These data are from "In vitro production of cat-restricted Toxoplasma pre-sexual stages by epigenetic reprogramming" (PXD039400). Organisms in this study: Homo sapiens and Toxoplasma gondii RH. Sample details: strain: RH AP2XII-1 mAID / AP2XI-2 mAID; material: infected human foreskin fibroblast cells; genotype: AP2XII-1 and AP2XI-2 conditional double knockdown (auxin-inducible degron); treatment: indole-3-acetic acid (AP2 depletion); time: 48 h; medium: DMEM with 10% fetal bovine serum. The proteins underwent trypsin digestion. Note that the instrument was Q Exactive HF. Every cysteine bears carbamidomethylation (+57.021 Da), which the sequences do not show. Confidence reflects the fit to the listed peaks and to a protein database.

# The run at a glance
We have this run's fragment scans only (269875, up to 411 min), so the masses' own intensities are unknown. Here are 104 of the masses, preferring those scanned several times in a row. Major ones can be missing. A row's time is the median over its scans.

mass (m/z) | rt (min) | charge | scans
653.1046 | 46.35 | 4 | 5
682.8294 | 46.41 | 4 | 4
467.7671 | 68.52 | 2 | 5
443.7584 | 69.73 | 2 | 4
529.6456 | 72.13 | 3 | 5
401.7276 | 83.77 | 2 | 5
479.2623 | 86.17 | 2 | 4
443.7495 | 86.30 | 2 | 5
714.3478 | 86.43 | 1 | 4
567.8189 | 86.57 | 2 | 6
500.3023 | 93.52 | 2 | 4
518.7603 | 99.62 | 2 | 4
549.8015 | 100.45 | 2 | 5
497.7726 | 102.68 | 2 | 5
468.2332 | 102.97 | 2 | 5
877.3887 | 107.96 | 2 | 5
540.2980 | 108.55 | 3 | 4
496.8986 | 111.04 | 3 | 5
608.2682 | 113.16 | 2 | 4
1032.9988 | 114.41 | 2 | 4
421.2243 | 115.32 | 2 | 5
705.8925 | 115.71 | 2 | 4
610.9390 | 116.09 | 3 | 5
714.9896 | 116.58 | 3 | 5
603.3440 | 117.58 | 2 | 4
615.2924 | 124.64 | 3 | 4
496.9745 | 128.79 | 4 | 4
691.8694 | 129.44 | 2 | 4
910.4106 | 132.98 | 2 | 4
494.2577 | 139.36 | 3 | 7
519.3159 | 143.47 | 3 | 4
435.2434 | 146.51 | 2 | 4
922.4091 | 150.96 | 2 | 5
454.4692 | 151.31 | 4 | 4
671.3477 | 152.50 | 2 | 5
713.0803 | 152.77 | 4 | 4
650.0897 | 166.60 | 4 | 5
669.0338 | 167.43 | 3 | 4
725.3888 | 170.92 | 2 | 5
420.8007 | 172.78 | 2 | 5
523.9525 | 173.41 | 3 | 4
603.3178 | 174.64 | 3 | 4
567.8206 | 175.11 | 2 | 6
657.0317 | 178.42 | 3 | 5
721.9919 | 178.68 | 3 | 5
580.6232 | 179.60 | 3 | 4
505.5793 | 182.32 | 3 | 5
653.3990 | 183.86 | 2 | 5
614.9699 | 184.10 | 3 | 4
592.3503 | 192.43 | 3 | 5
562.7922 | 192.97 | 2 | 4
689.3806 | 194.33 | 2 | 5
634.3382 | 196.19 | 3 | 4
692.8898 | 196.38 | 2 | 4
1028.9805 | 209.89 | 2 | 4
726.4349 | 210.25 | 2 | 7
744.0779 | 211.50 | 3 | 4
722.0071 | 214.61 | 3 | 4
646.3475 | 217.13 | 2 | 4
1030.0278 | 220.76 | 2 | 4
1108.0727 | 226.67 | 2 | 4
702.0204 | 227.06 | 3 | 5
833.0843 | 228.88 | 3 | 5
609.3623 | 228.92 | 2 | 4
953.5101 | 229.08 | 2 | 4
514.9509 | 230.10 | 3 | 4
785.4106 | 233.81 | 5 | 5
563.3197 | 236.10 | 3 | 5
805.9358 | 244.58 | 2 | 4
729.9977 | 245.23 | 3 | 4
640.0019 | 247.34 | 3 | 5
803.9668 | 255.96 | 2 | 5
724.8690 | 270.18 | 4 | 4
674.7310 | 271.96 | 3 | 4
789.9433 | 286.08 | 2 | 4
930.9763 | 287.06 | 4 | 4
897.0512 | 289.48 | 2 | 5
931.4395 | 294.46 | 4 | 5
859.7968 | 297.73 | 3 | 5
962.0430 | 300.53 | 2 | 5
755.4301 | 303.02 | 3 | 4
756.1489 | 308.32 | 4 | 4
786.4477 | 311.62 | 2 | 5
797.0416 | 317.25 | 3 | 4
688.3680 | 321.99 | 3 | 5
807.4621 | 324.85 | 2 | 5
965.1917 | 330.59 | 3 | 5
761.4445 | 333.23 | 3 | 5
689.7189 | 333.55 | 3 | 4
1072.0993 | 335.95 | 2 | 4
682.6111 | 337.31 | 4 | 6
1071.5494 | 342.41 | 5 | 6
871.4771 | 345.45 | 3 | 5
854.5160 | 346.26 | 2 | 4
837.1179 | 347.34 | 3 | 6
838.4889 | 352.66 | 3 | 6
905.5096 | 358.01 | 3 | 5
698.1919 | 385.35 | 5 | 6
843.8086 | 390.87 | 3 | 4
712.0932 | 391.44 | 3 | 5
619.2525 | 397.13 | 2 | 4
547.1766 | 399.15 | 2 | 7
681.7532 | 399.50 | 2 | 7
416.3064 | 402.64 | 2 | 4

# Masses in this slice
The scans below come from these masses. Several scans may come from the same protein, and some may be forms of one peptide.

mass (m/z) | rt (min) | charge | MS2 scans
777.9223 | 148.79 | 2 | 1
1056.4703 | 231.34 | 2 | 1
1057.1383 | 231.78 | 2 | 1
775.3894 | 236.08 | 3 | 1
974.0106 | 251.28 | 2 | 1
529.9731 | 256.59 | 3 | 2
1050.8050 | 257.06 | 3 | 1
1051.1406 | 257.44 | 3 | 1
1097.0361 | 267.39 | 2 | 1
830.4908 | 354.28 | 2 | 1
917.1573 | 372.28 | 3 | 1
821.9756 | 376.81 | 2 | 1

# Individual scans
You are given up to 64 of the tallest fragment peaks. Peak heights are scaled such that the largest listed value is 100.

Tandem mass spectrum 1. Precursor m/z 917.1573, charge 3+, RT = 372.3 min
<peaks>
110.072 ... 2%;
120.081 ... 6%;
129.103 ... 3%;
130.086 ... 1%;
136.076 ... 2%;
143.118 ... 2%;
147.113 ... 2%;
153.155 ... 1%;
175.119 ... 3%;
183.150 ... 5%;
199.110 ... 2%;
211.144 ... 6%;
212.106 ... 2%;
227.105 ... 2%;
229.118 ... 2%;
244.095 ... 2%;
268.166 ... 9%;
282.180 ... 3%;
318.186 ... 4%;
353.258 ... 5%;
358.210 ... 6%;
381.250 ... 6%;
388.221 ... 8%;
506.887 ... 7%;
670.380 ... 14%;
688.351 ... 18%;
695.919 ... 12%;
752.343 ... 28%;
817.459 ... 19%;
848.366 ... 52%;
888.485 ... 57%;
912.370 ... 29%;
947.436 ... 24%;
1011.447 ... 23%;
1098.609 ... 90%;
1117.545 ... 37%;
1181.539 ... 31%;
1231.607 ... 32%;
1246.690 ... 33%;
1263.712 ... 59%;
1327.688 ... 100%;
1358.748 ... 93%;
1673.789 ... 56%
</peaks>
Fragment matches:
175.119,y_1 +R
752.343,y_6
912.370,y_7 +C
1011.447,y_8 +V
1181.539,y_10 +GI
670.380,b_6
817.459,b_7 +F
888.485,b_8 +A
1098.609,b_10 +PL
1358.748,b_12 +FL
688.351,y_6-CH4SO
1117.545,y_10-CH4SO
1327.688,y_12-CH4SO
183.150,int(PL-CO)
211.144,int(PL)
229.118,int(DL)
268.166,int(PLG)
282.180,int(APL)
358.210,int(PLF)
381.250,int(LPLG)
120.081,imm. F
Shortlist:
1. KEDLALFAPLFLPLGIVCPM[Oxidation]M[Oxidation]VSR: 90%

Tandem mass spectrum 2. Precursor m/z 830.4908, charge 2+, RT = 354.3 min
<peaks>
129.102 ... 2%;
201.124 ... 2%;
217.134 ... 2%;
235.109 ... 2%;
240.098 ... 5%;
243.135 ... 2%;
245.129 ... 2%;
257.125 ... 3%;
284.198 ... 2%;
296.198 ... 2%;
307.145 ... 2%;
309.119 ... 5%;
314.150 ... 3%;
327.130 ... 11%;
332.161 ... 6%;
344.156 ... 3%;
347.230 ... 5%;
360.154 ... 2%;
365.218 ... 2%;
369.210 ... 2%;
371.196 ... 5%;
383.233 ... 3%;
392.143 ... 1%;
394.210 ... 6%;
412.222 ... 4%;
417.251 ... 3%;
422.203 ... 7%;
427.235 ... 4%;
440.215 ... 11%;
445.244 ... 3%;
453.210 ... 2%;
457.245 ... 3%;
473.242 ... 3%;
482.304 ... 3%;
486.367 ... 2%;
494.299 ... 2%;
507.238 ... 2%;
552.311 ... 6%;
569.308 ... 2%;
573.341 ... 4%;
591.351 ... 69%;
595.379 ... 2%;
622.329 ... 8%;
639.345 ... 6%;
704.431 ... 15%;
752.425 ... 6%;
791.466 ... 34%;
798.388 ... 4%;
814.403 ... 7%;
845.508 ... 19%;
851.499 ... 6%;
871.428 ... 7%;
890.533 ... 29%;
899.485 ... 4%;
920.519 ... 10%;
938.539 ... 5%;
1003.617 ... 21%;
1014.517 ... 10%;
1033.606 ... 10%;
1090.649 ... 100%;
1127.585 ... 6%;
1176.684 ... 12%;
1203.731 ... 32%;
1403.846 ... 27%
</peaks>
Fragment matches:
347.230,y_3 +SLK
494.299,y_4 +F
591.351,y_5 +P
704.431,y_6 +L
791.466,y_7 +S
890.533,y_8 +V
1003.617,y_9 +L
1090.649,y_10 +S
1203.731,y_11 +L
1403.846,y_13 +SL
257.125,b_2 +QQ
344.156,b_3 +S
457.245,b_4 +L
129.102,y_1-H2O
573.341,y_5-H2O
240.098,b_2-NH3
327.130,b_3-NH3
440.215,b_4-NH3
552.311,b_5-H2O
639.345,b_6-H2O
752.425,b_7-H2O
851.499,b_8-H2O
938.539,b_9-H2O
201.124,int(SL)
217.134,int(PF-CO)
235.109,int(FS)
245.129,int(PF)
314.150,int(PFS-H2O)
332.161,int(PFS)
445.244,int(SLPF)
Shortlist:
1. QQSLLSLVSLPFSLK: 99%

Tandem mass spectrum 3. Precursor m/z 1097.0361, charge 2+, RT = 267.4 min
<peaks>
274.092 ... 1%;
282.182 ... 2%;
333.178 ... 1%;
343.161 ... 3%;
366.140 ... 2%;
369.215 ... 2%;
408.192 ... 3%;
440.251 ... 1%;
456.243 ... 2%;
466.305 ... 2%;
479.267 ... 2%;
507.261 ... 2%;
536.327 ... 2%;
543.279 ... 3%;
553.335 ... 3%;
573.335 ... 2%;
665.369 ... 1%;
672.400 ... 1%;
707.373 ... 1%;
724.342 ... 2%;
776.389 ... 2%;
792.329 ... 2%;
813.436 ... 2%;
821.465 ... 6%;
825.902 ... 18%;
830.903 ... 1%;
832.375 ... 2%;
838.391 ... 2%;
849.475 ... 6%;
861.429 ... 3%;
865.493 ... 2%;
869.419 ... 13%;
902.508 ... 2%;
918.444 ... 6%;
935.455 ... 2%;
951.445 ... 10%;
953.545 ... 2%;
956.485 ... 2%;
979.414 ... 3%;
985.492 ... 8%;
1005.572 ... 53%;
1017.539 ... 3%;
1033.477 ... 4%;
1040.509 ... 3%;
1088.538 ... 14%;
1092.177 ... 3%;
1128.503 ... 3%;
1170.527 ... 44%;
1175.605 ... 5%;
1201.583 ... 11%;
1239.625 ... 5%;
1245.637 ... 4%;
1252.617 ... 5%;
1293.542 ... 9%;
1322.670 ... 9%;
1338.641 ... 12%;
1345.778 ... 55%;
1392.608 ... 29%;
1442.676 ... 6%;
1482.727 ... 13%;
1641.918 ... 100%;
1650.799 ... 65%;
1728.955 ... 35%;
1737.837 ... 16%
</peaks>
Fragment matches:
573.335,y_5
672.400,y_6 +V
902.508,y_8 +TE
1175.605,y_10 +CL
1322.670,y_11 +F
1482.727,y_12 +C
1650.799,y_14 +PA
825.902,y_14²⁺
1737.837,y_15 +S
869.419,y_15²⁺
343.161,b_4
456.243,b_5 +L
543.279,b_6 +S
1392.608,b_13
1088.538,parent-NH3²⁺
369.215,int(ALSP)
Shortlist:
1. DVGALSPACFCLTEVLQNAK: 98%
Further peaks fit a co-eluting peptide: YPFVSIEDPFDQDDFHSYAQLTNEVGEK/3 at m/z 1097.51, with y_3 333.178, b_3 408.192, b_4 507.261, b_6 707.373, b_8 951.445

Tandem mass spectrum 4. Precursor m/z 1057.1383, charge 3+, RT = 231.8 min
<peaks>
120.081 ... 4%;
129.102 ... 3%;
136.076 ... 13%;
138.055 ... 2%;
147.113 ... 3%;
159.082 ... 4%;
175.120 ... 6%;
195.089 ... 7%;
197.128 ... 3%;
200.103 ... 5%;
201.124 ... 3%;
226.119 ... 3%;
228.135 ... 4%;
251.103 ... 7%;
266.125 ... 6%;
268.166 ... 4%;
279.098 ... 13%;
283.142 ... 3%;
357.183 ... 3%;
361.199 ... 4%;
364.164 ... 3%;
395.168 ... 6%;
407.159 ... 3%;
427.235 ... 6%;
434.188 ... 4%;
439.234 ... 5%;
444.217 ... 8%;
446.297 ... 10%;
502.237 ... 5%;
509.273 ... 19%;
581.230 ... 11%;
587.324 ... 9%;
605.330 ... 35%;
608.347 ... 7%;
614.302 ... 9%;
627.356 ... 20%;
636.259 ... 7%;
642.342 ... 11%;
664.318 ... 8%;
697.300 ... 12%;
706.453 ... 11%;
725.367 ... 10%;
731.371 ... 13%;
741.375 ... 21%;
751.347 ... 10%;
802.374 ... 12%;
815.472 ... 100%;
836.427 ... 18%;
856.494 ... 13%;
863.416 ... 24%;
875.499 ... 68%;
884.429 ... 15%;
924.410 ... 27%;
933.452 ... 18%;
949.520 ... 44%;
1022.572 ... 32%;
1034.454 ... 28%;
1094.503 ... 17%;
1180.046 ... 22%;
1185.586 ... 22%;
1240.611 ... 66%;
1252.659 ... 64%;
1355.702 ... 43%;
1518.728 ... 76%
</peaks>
Fragment matches:
147.113,y_1 +K
446.297,y_4 +SLV
706.453,y_6 +LF
1355.702,y_11
1518.728,y_12 +Y
279.098,b_2 +YD
407.159,b_4 +AG
129.102,y_1-H2O
251.103,a_2
364.164,int(PHE)
697.300,int(PHESVM[Oxidation])
120.081,imm. F
136.076,imm. Y
Shortlist:
1. YDAGDSEDPHESVM[Oxidation]VYDYQENLFSLVK selected as M+3: 75%
2. something else: 25%

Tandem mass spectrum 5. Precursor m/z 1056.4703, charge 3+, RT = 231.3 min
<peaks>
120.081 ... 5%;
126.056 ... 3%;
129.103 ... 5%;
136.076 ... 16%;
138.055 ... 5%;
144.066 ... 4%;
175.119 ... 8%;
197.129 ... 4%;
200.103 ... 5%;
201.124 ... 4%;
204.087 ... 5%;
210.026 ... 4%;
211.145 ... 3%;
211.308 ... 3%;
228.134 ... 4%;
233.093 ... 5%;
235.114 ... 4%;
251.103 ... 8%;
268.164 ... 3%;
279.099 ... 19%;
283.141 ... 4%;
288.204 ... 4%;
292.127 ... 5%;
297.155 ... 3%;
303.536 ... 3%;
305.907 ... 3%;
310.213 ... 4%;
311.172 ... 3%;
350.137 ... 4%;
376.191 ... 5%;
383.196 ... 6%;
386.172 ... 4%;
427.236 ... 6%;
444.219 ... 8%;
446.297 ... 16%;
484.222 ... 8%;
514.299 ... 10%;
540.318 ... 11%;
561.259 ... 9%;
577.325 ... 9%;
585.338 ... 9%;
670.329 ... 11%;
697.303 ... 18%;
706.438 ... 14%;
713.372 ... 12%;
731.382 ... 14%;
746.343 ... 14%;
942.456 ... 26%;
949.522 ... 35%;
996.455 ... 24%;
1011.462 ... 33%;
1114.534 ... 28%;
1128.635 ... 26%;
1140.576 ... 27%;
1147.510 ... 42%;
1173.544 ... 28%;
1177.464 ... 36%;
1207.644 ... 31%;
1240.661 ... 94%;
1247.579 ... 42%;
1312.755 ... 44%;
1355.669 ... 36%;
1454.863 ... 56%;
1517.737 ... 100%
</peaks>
Fragment matches:
446.297,y_4
706.438,y_6 +LF
949.522,y_8 +EN
1240.661,y_10 +YQ
1355.669,y_11 +D
279.099,b_2 +YD
350.137,b_3 +A
129.103,y_1-H2O
251.103,a_2
120.081,imm. F
136.076,imm. Y
Shortlist:
1. YDAGDSEDPHESVM[Oxidation]VYDYQENLFSLVK selected as M+1: 70%
2. something else: 30%

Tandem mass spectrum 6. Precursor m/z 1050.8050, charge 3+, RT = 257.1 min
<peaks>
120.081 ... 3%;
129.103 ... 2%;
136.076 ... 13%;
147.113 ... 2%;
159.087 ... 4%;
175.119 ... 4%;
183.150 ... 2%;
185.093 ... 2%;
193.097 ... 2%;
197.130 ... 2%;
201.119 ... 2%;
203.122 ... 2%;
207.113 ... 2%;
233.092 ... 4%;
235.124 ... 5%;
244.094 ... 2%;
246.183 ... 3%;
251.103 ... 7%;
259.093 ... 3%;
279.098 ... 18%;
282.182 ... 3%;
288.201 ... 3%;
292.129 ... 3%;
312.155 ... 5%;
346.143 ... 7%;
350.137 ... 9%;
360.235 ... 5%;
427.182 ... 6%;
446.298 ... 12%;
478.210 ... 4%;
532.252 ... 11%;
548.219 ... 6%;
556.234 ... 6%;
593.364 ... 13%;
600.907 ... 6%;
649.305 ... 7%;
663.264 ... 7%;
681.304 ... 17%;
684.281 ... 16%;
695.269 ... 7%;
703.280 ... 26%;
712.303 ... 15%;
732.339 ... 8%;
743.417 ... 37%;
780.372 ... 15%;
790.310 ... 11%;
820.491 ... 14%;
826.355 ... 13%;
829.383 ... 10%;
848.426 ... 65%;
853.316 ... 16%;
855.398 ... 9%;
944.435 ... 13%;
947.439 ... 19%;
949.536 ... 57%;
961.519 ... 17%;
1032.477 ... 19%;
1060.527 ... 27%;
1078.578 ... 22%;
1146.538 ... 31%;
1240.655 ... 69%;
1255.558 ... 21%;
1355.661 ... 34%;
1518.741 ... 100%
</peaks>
Fragment matches:
147.113,y_1 +K
246.183,y_2 +V
446.298,y_4 +SL
593.364,y_5 +F
820.491,y_7 +NL
949.536,y_8 +E
1240.655,y_10 +YQ
1518.741,y_12 +YD
279.098,b_2 +YD
350.137,b_3 +A
129.103,y_1-H2O
251.103,a_2
244.094,int(DAG)
681.304,int(PHESVM)
120.081,imm. F
136.076,imm. Y
Shortlist:
1. YDAGDSEDPHESVMVYDYQENLFSLVK: 90%

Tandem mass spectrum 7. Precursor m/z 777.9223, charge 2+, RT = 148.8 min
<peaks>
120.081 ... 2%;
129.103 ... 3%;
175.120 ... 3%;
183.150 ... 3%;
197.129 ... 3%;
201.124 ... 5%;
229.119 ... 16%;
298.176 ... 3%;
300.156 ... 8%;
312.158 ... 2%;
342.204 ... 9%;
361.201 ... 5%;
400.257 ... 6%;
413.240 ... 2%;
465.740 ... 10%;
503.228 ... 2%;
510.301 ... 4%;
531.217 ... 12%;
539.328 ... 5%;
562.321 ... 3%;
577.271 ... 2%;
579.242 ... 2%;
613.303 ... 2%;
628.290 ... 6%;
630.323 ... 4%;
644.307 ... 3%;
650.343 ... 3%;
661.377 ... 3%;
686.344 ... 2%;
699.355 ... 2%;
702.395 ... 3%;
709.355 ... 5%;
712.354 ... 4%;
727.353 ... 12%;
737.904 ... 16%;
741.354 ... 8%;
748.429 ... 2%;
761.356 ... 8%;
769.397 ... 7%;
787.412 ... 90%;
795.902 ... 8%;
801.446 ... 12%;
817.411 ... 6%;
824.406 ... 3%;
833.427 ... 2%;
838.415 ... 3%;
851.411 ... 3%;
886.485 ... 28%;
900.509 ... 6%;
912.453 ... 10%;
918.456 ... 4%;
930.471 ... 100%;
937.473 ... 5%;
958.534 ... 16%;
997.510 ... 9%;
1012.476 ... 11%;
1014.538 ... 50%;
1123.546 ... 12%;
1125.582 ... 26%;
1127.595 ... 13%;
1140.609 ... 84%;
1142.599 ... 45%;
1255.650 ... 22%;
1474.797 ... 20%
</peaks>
Fragment matches:
175.120,y_1 +R
361.201,y_2 +W
577.271,y_4 +SE
787.412,y_6 +PL
886.485,y_7 +V
1014.538,y_8 +Q
1142.599,y_9 +Q
229.119,b_2 +VE
300.156,b_3 +A
413.240,b_4 +L
997.510,y_8-NH3
1125.582,y_9-NH3
201.124,a_2
298.176,int(PLS)
613.303,int(PLSEW)
Shortlist:
1. VEALQQVPLSEWR: 99%

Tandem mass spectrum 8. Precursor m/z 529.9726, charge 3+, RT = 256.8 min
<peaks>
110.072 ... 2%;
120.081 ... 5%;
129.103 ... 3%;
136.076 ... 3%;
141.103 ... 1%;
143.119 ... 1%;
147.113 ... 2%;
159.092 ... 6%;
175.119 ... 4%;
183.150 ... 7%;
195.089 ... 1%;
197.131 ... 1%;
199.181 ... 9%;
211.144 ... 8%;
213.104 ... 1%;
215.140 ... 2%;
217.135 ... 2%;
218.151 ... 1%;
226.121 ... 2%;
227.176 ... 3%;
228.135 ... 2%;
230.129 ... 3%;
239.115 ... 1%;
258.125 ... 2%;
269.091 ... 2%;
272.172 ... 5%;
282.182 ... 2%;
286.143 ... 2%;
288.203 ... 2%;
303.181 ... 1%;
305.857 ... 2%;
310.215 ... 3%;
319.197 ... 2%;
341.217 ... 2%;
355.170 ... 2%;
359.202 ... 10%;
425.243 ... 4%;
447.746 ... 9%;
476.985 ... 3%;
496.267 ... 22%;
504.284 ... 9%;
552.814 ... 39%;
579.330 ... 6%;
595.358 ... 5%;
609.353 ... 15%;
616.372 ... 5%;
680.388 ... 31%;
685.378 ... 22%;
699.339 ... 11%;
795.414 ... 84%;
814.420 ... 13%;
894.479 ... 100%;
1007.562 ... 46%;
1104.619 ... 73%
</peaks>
Fragment matches:
175.119,y_1 +R
272.172,y_2 +P
359.202,y_3 +S
496.267,y_4 +H
609.353,y_5 +L
680.388,y_6 +A
795.414,y_7 +D
894.479,y_8 +V
447.746,y_8²⁺
1007.562,y_9 +L
504.284,y_9²⁺
1104.619,y_10 +P
552.814,y_10²⁺
227.176,b_2 +LL
579.330,y_11-H2O²⁺
199.181,a_2
183.150,int(PL-CO)
211.144,int(PL)
230.129,int(WA-CO)
258.125,int(WA)
282.182,int(APL)
310.215,int(PLV)
425.243,int(PLVD)
110.072,imm. H
159.092,imm. W
Shortlist:
1. LLWAPLVDALHSPR: 99%

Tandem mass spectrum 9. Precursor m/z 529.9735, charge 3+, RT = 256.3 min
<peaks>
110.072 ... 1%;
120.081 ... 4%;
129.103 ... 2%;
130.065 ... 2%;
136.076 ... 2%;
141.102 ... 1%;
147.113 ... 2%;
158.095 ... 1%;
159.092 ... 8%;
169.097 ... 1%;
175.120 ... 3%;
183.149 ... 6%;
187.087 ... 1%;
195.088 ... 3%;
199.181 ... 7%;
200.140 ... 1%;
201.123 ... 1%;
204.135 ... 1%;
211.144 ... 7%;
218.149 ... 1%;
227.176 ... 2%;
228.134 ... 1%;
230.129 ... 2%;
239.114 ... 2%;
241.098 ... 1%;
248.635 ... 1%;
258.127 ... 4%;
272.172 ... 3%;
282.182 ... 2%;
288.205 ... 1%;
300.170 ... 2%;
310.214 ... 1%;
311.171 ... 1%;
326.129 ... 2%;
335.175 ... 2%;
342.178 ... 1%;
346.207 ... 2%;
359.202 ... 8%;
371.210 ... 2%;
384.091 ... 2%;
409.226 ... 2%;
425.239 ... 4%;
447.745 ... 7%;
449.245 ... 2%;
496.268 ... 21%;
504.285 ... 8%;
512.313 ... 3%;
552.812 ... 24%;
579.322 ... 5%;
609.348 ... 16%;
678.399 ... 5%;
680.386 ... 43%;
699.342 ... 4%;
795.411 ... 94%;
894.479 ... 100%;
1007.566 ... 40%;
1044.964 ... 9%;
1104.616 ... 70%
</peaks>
Same precursor as scan 8. Shared peaks include that scan's y_6, y_7, y_8, y_8²⁺, y_9, y_9²⁺, y_10 and y_10²⁺.
Fragment matches:
175.120,y_1 +R
272.172,y_2 +P
359.202,y_3 +S
496.268,y_4 +H
248.635,y_4²⁺
609.348,y_5 +L
680.386,y_6 +A
795.411,y_7 +D
894.479,y_8 +V
447.745,y_8²⁺
1007.566,y_9 +L
504.285,y_9²⁺
1104.616,y_10 +P
552.812,y_10²⁺
227.176,b_2 +LL
158.095,y_1-NH3
342.178,y_3-NH3
579.322,y_11-H2O²⁺
199.181,a_2
141.102,int(AP-CO)
169.097,int(AP)
183.149,int(PL-CO)
211.144,int(PL)
282.182,int(APL)
300.170,int(LW)
310.214,int(PLV)
371.210,int(LWA)
425.239,int(PLVD)
110.072,imm. H
159.092,imm. W
Shortlist:
1. LLWAPLVDALHSPR: 99%

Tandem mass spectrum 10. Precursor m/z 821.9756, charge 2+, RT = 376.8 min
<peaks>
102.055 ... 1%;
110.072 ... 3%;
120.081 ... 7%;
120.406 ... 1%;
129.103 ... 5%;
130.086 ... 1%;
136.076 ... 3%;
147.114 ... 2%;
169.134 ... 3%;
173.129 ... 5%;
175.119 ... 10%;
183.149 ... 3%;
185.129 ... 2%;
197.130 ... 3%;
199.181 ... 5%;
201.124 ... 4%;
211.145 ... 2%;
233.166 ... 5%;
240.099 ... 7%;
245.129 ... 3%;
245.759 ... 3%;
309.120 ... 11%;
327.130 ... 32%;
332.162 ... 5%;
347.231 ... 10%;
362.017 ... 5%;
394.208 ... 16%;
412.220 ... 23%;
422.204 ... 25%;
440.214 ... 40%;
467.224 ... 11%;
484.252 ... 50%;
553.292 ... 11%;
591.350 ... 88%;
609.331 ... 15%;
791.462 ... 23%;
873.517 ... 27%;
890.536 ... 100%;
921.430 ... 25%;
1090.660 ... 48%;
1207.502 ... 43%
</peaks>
Compared with scan 2, the neutral mass is about 17.03 Da lighter. Recurring here: scan 2's y_3, y_5, y_7, y_8 and y_10. Shifted by that mass: scan 2's b_2 to 240.099, b_3 to 327.130, b_4 to 440.214.
Fragment matches:
147.114,y_1 +K
347.231,y_3 +SL
591.350,y_5 +PF
791.462,y_7 +SL
890.536,y_8 +V
1090.660,y_10 +SL
240.099,b_2 +[Gln->pyro-Glu]-QQ
327.130,b_3 +S
440.214,b_4 +L
553.292,b_5 +L
129.103,y_1-H2O
130.086,y_1-NH3
873.517,y_8-NH3
309.120,b_3-H2O
422.204,b_4-H2O
412.220,a_4
173.129,int(SL-CO)
183.149,int(LP-CO)
201.124,int(SL)
211.145,int(LP)
245.129,int(PF)
332.162,int(PFS)
120.081,imm. F
Shortlist:
1. [Gln->pyro-Glu]-QQSLLSLVSLPFSLK: 99%

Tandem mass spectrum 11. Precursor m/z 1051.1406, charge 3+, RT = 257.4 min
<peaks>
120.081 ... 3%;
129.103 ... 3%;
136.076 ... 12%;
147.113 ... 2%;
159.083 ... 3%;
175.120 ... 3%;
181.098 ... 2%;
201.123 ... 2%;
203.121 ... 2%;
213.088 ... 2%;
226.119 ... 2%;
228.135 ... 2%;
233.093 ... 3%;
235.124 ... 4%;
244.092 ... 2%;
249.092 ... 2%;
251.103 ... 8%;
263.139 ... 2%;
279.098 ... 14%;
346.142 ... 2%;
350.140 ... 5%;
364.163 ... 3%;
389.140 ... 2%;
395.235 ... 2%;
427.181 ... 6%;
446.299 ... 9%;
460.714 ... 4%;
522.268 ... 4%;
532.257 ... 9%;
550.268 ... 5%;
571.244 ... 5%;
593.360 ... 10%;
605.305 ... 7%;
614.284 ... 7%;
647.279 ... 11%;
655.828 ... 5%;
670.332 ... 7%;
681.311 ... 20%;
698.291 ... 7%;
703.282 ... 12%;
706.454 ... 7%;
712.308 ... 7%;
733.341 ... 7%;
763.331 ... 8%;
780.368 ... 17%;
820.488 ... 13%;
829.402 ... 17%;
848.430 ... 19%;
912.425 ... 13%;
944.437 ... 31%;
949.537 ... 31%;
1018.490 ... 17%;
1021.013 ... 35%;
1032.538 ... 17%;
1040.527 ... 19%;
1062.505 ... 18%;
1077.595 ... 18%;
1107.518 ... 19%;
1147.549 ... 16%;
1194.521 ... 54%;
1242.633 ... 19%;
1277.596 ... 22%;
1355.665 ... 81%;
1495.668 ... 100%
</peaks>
Fragment matches:
147.113,y_1 +K
446.299,y_4 +SLV
593.360,y_5 +F
706.454,y_6 +L
820.488,y_7 +N
949.537,y_8 +E
1077.595,y_9 +Q
1355.665,y_11 +DY
279.098,b_2 +YD
350.140,b_3 +A
129.103,y_1-H2O
389.140,b_4-H2O
251.103,a_2
244.092,int(DAG)
364.163,int(PHE)
120.081,imm. F
136.076,imm. Y
Shortlist:
1. YDAGDSEDPHESVMVYDYQENLFSLVK selected as M+1: 90%

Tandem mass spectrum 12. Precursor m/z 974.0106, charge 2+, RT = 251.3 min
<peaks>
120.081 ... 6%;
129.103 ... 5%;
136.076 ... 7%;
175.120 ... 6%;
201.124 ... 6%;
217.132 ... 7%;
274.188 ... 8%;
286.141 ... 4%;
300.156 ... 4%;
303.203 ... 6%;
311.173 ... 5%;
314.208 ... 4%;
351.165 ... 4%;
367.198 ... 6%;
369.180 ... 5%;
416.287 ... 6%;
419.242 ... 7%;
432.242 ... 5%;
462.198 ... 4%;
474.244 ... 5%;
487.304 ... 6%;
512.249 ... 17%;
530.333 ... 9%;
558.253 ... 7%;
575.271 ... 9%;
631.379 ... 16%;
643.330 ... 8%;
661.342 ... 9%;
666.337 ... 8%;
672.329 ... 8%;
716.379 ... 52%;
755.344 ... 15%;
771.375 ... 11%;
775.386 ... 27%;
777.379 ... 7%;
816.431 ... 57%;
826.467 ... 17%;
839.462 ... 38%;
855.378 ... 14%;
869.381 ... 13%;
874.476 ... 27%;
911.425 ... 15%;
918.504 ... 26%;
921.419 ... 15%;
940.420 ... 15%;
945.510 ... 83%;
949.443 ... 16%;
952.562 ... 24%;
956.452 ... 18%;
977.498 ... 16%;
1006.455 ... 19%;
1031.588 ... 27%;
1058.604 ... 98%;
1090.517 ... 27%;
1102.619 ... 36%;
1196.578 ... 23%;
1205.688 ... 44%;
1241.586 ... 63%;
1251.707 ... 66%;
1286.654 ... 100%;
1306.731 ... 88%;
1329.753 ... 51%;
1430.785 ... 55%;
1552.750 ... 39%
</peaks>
Fragment matches:
303.203,y_3 +GVK
416.287,y_4 +L
530.333,y_5 +N
631.379,y_6 +T
1205.688,y_11
1306.731,y_12 +T
129.103,y_1-H2O
311.173,b_4-H2O
869.381,b_8-H2O
120.081,imm. F
136.076,imm. Y
Shortlist:
1. IGGTYM[Oxidation]TFLNTVTNLGVK selected as M+2: 90%

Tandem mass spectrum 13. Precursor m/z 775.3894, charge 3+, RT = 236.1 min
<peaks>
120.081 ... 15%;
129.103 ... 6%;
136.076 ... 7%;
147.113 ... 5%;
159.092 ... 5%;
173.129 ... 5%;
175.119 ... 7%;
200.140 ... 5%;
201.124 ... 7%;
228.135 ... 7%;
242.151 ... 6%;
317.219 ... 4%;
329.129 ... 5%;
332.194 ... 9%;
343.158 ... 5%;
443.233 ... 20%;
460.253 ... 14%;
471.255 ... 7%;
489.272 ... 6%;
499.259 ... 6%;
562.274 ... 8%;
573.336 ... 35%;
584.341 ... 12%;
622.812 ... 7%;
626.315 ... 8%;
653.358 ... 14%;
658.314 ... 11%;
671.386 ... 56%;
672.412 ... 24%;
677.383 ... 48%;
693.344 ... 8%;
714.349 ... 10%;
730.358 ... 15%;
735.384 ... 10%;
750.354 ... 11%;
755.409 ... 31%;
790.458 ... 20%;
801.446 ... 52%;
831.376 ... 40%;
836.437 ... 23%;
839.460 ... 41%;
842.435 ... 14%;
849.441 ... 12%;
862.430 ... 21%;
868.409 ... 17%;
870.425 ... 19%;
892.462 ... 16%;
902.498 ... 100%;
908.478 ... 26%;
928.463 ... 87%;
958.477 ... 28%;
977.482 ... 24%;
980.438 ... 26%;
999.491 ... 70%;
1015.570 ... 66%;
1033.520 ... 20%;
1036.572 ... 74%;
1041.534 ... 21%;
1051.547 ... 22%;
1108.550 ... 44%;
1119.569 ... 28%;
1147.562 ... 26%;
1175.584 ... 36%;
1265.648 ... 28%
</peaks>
Fragment matches:
147.113,y_1 +K
332.194,y_3 +NA
460.253,y_4 +Q
573.336,y_5 +L
672.412,y_6 +V
801.446,y_7 +E
902.498,y_8 +T
1015.570,y_9 +L
471.255,b_5
584.341,b_6 +L
839.460,b_9 +SPA
999.491,b_10 +C
129.103,y_1-H2O
200.140,y_2-H2O
201.124,y_2-NH3
443.233,y_4-NH3
653.358,b_7-H2O
228.135,int(VGA)
242.151,int(GAL)
329.129,int(PAC)
120.081,imm. F
Shortlist:
1. KDVGALSPACFCLTEVLQNAK selected as M+3: 90%

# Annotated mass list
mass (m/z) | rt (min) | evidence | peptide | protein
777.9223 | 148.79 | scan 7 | VEALQQVPLSEWR | Acetyl-CoA transporter, putative (B9Q0M0)
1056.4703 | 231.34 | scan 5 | YDAGDSEDPHESVM[Oxidation]VYDYQENLFSLVK selected as M+1 (uncertain) | Kelch motif domain-containing protein (A0A0F7UUP1), if the peptide is right
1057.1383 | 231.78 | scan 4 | YDAGDSEDPHESVM[Oxidation]VYDYQENLFSLVK selected as M+3 (uncertain) | Kelch motif domain-containing protein (A0A0F7UUP1), if the peptide is right
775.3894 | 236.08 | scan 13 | KDVGALSPACFCLTEVLQNAK selected as M+3 | Kelch motif domain-containing protein (A0A0F7UUP1)
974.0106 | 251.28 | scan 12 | IGGTYM[Oxidation]TFLNTVTNLGVK selected as M+2 | Acetyl-CoA transporter, putative (B9Q0M0)
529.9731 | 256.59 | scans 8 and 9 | LLWAPLVDALHSPR | Acetyl-CoA transporter, putative (B9Q0M0)
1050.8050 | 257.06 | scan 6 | YDAGDSEDPHESVMVYDYQENLFSLVK | Kelch motif domain-containing protein (A0A0F7UUP1)
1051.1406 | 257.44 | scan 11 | YDAGDSEDPHESVMVYDYQENLFSLVK selected as M+1 | Kelch motif domain-containing protein (A0A0F7UUP1)
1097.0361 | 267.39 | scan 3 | DVGALSPACFCLTEVLQNAK | Kelch motif domain-containing protein (A0A0F7UUP1)
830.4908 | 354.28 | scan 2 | QQSLLSLVSLPFSLK | Acetyl-CoA transporter, putative (B9Q0M0)
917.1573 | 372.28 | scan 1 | KEDLALFAPLFLPLGIVCPM[Oxidation]M[Oxidation]VSR | Acetyl-CoA transporter, putative (B9Q0M0)
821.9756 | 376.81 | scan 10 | [Gln->pyro-Glu]-QQSLLSLVSLPFSLK | Acetyl-CoA transporter, putative (B9Q0M0)

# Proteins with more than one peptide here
- Scans 1, 2, 7, 8, 9, 10 and 12: 5 peptides of Acetyl-CoA transporter, putative (BN1205_038360, B9Q0M0, Toxoplasma gondii). These scans cover residues 49-77, 379-402, 488-505 and 570-582 of its 605 residues.
- Scans 3, 6, 11 and 13: 3 peptides of Kelch motif domain-containing protein (BN1205_059110, A0A0F7UUP1, Toxoplasma gondii). These scans cover residues 39-59 and 83-109 of its 554 residues. Scans 4 and 5 may belong here too.